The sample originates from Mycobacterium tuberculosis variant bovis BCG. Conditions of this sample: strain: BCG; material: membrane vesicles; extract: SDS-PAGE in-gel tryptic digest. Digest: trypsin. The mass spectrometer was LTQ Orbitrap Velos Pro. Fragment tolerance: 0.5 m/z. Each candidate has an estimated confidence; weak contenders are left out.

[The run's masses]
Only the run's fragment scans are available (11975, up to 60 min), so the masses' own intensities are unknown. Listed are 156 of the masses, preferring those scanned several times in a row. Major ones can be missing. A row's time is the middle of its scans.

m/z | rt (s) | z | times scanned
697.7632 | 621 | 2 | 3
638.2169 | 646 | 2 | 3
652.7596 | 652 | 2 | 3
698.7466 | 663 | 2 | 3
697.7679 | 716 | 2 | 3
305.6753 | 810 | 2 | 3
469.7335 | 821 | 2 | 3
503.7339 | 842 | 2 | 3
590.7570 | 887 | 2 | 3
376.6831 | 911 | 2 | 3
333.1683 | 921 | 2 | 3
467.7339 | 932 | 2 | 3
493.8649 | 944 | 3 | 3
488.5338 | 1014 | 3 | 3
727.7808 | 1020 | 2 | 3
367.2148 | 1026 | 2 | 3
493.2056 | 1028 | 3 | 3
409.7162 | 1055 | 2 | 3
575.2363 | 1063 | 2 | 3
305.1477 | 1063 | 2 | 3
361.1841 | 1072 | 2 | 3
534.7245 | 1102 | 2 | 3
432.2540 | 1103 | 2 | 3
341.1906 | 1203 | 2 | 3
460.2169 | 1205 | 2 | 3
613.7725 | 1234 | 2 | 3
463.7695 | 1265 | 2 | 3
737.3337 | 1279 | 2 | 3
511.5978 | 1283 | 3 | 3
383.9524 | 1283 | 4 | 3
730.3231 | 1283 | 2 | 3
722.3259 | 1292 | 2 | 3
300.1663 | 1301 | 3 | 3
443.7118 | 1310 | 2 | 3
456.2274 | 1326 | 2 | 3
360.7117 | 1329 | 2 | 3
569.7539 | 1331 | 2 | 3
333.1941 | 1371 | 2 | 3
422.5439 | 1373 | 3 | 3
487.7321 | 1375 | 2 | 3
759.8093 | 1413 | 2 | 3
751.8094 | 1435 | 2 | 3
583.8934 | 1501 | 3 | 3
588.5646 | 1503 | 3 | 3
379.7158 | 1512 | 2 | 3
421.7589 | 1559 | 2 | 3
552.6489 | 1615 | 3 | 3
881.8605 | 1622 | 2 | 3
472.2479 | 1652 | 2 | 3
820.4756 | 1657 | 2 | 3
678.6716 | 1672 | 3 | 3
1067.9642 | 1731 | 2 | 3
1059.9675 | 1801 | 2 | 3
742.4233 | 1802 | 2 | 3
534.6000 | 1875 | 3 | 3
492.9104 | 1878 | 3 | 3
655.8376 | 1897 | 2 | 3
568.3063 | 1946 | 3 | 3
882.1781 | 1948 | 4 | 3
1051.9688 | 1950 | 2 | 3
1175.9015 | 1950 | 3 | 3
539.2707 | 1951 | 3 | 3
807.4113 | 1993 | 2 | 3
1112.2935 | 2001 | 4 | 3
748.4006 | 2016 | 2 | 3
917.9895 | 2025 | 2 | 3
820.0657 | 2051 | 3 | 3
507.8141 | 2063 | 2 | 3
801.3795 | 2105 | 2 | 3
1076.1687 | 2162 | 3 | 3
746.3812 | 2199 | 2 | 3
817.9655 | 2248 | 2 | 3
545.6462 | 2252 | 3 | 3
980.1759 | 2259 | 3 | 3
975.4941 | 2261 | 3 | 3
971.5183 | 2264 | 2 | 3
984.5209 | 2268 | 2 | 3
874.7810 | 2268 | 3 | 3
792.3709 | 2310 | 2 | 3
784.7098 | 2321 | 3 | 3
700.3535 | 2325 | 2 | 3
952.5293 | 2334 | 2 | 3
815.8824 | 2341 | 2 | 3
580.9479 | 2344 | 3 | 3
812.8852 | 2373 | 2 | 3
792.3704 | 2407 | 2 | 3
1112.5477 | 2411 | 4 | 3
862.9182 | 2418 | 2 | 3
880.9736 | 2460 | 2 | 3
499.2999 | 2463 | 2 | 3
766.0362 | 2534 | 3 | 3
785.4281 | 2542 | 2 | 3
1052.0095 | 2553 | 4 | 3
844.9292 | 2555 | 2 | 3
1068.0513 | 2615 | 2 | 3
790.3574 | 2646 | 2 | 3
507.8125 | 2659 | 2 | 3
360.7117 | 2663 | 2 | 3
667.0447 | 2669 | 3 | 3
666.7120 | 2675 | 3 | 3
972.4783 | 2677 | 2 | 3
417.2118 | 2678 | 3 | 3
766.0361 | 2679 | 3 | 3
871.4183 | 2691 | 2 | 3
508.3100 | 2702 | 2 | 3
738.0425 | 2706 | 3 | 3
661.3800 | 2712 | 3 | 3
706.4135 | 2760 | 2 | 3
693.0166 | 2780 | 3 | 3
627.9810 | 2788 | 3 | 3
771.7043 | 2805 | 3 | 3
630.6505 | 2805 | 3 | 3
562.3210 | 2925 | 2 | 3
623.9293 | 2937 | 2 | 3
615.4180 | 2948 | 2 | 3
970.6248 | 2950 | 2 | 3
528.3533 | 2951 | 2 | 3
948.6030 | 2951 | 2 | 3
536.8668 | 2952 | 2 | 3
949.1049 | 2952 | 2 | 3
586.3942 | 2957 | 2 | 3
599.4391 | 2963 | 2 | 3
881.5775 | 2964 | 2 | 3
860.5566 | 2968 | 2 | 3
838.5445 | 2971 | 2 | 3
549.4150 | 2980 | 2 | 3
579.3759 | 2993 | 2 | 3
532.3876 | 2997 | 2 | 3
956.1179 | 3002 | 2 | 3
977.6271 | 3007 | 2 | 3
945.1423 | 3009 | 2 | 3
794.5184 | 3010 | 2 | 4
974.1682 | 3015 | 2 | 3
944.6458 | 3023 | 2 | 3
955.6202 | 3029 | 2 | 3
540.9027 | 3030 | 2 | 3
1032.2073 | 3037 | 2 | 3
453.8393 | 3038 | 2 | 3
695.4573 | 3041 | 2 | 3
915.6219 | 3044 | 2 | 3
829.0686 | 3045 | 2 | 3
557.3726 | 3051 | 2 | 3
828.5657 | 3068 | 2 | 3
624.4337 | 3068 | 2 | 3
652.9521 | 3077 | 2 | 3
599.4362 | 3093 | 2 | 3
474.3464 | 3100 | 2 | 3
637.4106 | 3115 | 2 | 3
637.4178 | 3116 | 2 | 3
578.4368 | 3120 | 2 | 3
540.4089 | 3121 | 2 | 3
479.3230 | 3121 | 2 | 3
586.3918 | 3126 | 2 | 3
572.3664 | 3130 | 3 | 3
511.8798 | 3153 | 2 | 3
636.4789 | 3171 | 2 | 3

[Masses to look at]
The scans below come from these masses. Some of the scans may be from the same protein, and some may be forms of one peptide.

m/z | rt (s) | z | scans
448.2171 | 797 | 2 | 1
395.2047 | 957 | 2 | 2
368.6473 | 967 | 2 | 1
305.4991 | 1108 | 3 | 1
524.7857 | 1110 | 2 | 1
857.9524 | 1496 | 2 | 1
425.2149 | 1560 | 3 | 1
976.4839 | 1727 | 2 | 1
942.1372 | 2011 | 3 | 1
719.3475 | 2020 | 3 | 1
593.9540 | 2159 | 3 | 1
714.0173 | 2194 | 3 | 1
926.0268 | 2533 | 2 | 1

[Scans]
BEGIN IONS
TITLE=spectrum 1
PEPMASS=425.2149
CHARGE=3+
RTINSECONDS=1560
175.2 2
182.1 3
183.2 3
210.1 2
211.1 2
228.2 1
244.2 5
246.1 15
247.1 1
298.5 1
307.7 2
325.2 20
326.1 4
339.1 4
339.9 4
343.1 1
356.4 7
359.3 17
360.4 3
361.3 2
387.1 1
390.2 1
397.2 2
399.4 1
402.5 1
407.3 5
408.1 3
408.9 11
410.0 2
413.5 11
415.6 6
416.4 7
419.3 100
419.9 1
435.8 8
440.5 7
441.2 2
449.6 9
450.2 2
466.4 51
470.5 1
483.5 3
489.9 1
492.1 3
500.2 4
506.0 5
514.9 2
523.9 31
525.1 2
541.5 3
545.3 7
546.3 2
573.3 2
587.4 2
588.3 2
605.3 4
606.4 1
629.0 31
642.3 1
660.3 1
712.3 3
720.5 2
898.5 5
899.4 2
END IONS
Best candidate: QVDDRDWIAR [99%]
Source protein: Iron-dependent extradiol dioxygenase (hsaC, P9WNW7)
Peak assignments:
211.1 b2-NH3
246.1 y2
307.7 b5++
325.2 b3-H2O
359.3 y3
360.4 y3 isotope
408.9 y6++
419.3 precursor-H2O+++
449.6 b7-H2O++ or b7-NH3++
466.4 y7++
523.9 y8++
545.3 y4
546.3 y4 isotope

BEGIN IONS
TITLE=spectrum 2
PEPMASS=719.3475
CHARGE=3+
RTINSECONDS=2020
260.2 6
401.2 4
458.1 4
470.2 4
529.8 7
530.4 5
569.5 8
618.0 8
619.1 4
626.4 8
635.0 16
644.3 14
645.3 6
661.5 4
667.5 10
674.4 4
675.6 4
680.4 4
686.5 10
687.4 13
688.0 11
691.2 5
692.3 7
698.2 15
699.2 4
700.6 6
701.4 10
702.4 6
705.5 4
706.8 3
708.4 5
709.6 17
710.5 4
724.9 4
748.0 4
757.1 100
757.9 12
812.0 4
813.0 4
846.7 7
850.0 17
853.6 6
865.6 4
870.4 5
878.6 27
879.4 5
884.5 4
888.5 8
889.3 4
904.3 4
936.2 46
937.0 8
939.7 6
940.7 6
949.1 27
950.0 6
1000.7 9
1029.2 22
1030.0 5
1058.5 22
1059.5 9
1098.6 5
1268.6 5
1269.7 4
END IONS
Best candidate: VGEN(deam)GWPM(ox)PLPDDLKDDLK [98%]
Source protein: Probable cytosol aminopeptidase (pepA, P9WHT3)
Peak assignments:
260.2 y2
401.2 b4
458.1 b5
529.8 y9++
635.0 y11++
644.3 b6
645.3 b6 isotope
667.5 y17+++
686.5 y18+++
708.4 y12++
757.1 y13++
850.0 y14++
878.6 y15++
888.5 b8
889.3 b8 isotope
936.2 y16++
949.1 b17++
1000.7 y17++
1029.2 y18++
1058.5 y9
1059.5 y9 isotope
1098.6 b10
1268.6 y11
1269.7 y11 isotope

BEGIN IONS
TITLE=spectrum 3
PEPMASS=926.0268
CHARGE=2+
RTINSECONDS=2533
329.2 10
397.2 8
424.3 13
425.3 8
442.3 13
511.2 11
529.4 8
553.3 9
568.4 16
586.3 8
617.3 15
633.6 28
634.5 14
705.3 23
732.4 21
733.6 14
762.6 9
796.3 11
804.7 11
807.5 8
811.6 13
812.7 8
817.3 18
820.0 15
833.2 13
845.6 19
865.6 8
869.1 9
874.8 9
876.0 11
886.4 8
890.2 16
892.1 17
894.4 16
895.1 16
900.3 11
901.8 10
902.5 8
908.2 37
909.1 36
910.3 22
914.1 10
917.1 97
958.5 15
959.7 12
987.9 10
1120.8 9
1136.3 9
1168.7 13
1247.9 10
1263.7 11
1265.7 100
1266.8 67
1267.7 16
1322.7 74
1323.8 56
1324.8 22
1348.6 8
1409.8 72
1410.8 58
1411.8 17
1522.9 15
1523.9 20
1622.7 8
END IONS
Best candidate: QTVISGPPLLIDELIDK [99%]
Source protein: Phenolphthiocerol/phthiocerol polyketide synthase subunit C (ppsC, P96202)
Peak assignments:
329.2 b3
424.3 b4-H2O
442.3 b4
529.4 b5
568.4 b6-H2O
586.3 b6
617.3 y5
633.6 y11++
705.3 y13++
732.4 y6
811.6 y15++
845.6 y7
865.6 a9
917.1 precursor-H2O++
958.5 y8
1168.7 y10
1265.7 y11
1266.8 y11 isotope
1322.7 y12
1323.8 y12 isotope
1409.8 y13
1410.8 y13 isotope
1522.9 y14

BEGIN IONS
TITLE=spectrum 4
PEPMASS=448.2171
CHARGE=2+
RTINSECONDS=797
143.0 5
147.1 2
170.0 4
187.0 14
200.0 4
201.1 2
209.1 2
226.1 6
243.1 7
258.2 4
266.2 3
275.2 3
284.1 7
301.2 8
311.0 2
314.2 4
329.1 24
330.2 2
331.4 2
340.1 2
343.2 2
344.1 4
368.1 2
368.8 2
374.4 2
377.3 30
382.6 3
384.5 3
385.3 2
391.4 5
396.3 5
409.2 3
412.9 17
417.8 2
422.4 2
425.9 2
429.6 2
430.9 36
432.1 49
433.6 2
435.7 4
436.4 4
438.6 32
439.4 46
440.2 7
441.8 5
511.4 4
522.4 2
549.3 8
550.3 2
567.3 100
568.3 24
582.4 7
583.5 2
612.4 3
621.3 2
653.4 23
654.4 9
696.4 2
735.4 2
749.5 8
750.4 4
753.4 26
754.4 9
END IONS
Best candidate: AAGEPGEHK [99%]
Source protein: Peptidase M28 (DSJ38_18100, A0AB73YNW0)
Peak assignments:
143.0 b2
200.0 b3
266.2 y2-H2O
284.1 y2
301.2 a4
329.1 b4
377.3 y7++
412.9 y8++
439.4 precursor-H2O++
549.3 y5-H2O
567.3 y5
568.3 y5 isotope
612.4 b7
696.4 y6
735.4 y7-H2O
749.5 b8
750.4 b8 isotope
753.4 y7
754.4 y7 isotope

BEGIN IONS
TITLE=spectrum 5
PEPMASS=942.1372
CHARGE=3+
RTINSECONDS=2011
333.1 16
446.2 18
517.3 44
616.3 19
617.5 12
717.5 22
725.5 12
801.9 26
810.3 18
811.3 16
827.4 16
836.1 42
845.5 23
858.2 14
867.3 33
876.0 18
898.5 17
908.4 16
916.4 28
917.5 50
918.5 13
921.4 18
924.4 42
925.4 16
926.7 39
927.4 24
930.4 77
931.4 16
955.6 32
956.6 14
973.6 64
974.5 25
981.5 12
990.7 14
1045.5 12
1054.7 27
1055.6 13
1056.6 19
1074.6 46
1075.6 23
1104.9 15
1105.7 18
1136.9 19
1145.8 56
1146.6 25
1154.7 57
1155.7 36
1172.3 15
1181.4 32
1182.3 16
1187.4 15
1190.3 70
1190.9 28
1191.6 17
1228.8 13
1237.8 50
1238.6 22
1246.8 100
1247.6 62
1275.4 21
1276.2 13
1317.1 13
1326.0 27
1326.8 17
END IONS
Best candidate: AC(cam)EDKPDYLIE(me)TSTLTGAQTVALGTR [45%]; AC(cam)E(me)DKPDYLIETSTLTGAQTVALGTR [25%]; AC(cam)EDK(me)PDYLIETSTLTGAQTVALGTR [5%]; AC(cam)ED(me)KPDYLIETSTLTGAQTVALGTR [5%]; another sequence or form [20%]
Source protein: Probable cytosol aminopeptidase (pepA, P9WHT3), if the peptide is right
Peak assignments for the first candidate:
333.1 y3 or a3
446.2 y4
517.3 y5
616.3 y6
717.5 y7
725.5 b12++
810.3 y16++ or b14-H2O++
845.5 y8
867.3 y17++
876.0 b15++
898.5 y9-H2O
916.4 y9
917.5 b16-H2O++
926.7 b16++
973.6 y10
974.5 y10 isotope
981.5 b18-H2O++
990.7 b18++
1045.5 b19-H2O++
1054.7 b19++
1056.6 y11-H2O
1074.6 y11
1075.6 y11 isotope
1145.8 b21-H2O++
1154.7 b21++
1190.3 b22++
1237.8 b23-H2O++
1246.8 b23++
1275.4 b24++
1326.0 b25++

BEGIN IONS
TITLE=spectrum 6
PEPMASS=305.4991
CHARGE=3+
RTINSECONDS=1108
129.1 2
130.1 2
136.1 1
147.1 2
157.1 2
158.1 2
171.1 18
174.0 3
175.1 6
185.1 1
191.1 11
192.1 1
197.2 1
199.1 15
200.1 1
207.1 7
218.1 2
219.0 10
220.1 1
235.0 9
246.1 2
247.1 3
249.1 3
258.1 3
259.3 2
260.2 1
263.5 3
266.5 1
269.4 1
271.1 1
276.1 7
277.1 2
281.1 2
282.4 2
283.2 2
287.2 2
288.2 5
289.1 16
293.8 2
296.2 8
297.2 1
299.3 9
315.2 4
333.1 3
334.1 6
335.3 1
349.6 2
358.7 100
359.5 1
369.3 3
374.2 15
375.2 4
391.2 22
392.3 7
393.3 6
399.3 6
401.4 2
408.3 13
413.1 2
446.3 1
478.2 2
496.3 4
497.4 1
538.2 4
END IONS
Best candidate: VVSPYGHR [99%]
Source protein: Iron-dependent extradiol dioxygenase (hsaC, P9WNW7)
Peak assignments:
171.1 a2
175.1 y1
199.1 b2
315.2 y5++
358.7 y6++
369.3 y3
408.3 y7++

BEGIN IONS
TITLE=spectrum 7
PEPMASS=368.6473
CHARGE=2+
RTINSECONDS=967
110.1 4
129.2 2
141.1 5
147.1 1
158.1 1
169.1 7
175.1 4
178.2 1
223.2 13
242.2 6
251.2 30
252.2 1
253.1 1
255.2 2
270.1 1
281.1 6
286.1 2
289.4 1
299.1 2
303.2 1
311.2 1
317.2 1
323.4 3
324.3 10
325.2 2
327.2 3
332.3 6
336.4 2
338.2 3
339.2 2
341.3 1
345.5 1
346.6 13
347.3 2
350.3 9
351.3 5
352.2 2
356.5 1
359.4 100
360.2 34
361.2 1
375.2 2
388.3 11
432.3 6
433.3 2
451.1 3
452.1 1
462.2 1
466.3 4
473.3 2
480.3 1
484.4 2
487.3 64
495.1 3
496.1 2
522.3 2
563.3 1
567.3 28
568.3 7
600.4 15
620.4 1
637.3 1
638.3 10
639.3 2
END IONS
Best candidate: no peptide assigned

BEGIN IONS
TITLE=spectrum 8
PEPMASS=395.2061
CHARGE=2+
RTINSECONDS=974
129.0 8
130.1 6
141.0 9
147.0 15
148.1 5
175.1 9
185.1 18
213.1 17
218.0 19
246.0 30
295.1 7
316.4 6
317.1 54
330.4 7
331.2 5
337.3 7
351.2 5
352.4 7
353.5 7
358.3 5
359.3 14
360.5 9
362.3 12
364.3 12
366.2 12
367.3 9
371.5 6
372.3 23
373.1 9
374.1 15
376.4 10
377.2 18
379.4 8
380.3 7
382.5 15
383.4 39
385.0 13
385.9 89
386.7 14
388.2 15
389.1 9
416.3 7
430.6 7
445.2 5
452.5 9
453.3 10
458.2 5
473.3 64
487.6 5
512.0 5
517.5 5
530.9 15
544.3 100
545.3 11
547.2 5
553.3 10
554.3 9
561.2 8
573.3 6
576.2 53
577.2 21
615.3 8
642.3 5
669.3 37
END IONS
Best candidate: C(pam)AAGVAAR [65%]; another sequence or form [35%]
Source protein: Probable cytosol aminopeptidase (pepA, P9WHT3), if the peptide is right
Peak assignments:
147.0 a1
175.1 y1
218.0 a2
246.0 b2 or y2
317.1 y3
374.1 b4
385.9 precursor-H2O++
416.3 y4
445.2 a5
473.3 y5
544.3 y6
545.3 y6 isotope
615.3 y7 or b7

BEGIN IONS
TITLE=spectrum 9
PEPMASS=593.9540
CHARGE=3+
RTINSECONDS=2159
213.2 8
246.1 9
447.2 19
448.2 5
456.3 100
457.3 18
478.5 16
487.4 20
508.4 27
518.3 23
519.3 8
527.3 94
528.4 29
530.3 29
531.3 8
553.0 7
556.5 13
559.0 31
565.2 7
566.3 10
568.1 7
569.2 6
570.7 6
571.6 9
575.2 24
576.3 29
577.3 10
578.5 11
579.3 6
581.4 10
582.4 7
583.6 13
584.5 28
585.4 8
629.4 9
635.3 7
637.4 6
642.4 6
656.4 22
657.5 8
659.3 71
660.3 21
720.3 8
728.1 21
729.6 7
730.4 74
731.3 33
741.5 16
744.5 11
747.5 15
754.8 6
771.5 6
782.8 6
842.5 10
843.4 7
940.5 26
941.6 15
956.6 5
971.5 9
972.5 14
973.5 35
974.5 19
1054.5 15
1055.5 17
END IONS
Best candidate: not identified

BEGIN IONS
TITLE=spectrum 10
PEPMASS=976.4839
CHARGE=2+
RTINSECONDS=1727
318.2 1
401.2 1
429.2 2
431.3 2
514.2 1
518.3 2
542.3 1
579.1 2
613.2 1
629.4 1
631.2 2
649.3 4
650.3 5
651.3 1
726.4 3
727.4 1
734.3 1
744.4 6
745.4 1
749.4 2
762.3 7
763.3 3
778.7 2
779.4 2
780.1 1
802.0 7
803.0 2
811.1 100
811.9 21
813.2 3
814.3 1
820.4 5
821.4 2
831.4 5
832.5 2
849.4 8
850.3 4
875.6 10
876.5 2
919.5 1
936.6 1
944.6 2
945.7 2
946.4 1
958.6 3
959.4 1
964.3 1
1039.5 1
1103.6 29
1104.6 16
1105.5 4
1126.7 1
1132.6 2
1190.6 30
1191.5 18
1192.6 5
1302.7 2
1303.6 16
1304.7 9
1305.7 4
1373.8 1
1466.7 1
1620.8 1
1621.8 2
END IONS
Best candidate: TTEPGYLSPSVAVATSM(ox)PK [99%]
Source protein: Probable cytosol aminopeptidase (pepA, P9WHT3)
Peak assignments:
429.2 b4
631.2 b6-H2O
649.3 b6
650.3 y6
651.3 y6 isotope
744.4 b7-H2O
745.4 b7-H2O isotope
749.4 y7
762.3 b7
763.3 b7 isotope
802.0 y16-H2O++
811.1 y16++
820.4 y8
831.4 b8-H2O
832.5 b8-H2O isotope
849.4 b8
850.3 b8 isotope
875.6 y17++
1103.6 y11
1104.6 y11 isotope
1132.6 b11
1190.6 y12
1191.5 y12 isotope
1302.7 b13
1303.6 y13
1304.7 y13 isotope

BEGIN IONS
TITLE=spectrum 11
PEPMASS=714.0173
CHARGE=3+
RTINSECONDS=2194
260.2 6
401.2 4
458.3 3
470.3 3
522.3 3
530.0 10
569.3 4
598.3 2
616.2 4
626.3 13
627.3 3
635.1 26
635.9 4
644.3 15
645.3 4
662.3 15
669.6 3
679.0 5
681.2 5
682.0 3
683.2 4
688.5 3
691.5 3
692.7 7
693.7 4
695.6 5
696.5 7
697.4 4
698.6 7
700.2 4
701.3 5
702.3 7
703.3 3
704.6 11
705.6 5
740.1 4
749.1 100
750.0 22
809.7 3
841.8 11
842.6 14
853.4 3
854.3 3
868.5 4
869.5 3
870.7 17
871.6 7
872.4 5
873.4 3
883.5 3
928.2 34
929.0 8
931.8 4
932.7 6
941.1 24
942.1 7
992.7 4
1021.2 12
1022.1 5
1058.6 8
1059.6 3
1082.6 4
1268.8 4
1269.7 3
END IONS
Compared with scan 2, the neutral mass is about 15.99 Da lighter. The peaks in common include that scan's b4, b5, b6, y2, y9, y9++, y11 and y11++. Shifted by that mass, divided by the ion's charge: scan 2's b10 to 1082.6, b17++ to 941.1, y13++ to 749.1, y14++ to 841.8, y15++ to 870.7.
Best candidate: VGEN(deam)GWPMPLPDDLKDDLK [98%]
Source protein: Probable cytosol aminopeptidase (pepA, P9WHT3)
Peak assignments:
260.2 y2
401.2 b4
458.3 b5
530.0 y9++
635.1 y11++
644.3 b6
645.3 b6 isotope
662.3 y17+++
749.1 y13++
841.8 y14++
870.7 y15++
883.5 b16++
928.2 y16++
941.1 b17++
992.7 y17++
1021.2 y18++
1058.6 y9
1059.6 y9 isotope
1082.6 b10
1268.8 y11
1269.7 y11 isotope

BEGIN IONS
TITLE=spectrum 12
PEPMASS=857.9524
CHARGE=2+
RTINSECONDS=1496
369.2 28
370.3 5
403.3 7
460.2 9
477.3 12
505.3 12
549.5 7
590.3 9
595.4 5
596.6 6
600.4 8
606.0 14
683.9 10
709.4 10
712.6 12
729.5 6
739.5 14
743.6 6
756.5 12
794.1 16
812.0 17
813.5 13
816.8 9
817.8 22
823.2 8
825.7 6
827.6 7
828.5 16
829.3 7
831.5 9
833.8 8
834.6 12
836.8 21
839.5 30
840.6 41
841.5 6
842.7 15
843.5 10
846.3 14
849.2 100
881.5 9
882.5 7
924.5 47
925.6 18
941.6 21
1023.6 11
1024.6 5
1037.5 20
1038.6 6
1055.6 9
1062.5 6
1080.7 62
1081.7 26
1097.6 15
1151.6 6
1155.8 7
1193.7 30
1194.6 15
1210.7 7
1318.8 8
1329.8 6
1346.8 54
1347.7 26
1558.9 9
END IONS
Best candidate: AGYGGVIGVGQGSSRPPR [99%]
Source protein: Probable cytosol aminopeptidase (pepA, P9WHT3)
Peak assignments:
369.2 y3
370.3 y3 isotope
477.3 a6
505.3 b6
549.5 y11++
590.3 a7
595.4 y5-NH3
600.4 b7-H2O
606.0 y12++
683.9 y14++
712.6 y15++
739.5 y7-NH3
756.5 y7
794.1 y16++
813.5 b10-H2O or y17-H2O++
831.5 b10
849.2 precursor-H2O++
924.5 y9-NH3
925.6 y9-NH3 isotope
941.6 y9
1023.6 y10-NH3
1024.6 y10-NH3 isotope
1080.7 y11-NH3
1081.7 y11-NH3 isotope
1097.6 y11
1193.7 y12-NH3
1194.6 y12-NH3 isotope
1210.7 y12
1329.8 b15-NH3
1346.8 b15
1347.7 b15 isotope

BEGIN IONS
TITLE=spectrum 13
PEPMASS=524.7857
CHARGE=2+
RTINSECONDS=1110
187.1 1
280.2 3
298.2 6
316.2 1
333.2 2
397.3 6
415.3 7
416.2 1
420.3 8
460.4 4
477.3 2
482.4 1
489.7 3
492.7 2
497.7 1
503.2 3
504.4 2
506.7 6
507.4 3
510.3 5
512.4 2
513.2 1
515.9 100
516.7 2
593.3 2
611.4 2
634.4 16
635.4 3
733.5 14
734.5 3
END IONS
Best candidate: no peptide assigned

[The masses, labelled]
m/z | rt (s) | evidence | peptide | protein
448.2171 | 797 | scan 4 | AAGEPGEHK | Peptidase M28 (A0AB73YNW0)
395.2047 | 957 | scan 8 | C(pam)AAGVAAR (uncertain) | pepA, if the peptide is right
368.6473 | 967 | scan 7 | not assigned | -
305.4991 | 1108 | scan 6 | VVSPYGHR | hsaC
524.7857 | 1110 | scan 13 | not assigned | -
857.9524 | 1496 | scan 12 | AGYGGVIGVGQGSSRPPR | pepA
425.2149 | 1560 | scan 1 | QVDDRDWIAR | hsaC
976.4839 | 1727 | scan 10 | TTEPGYLSPSVAVATSM(ox)PK | pepA
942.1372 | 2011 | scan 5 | AC(cam)EDKPDYLIE(me)TSTLTGAQTVALGTR (only a guess) | pepA, if the peptide is right
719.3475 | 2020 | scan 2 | VGEN(deam)GWPM(ox)PLPDDLKDDLK | pepA
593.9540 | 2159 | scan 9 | not assigned | -
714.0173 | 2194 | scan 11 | VGEN(deam)GWPMPLPDDLKDDLK | pepA
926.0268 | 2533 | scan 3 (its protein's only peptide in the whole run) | QTVISGPPLLIDELIDK | ppsC (rests on one peptide)

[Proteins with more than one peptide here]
- Scans 1 and 6: 2 peptides of Iron-dependent extradiol dioxygenase (hsaC, P9WNW7). These scans cover residues 128-135 and 273-282 of its 300 residues.
- Scans 2, 10, 11 and 12: 3 peptides of Probable cytosol aminopeptidase (pepA, P9WHT3). These scans cover residues 2-20, 236-253 and 421-439 of its 515 residues. Scans 5 and 8 may belong here too.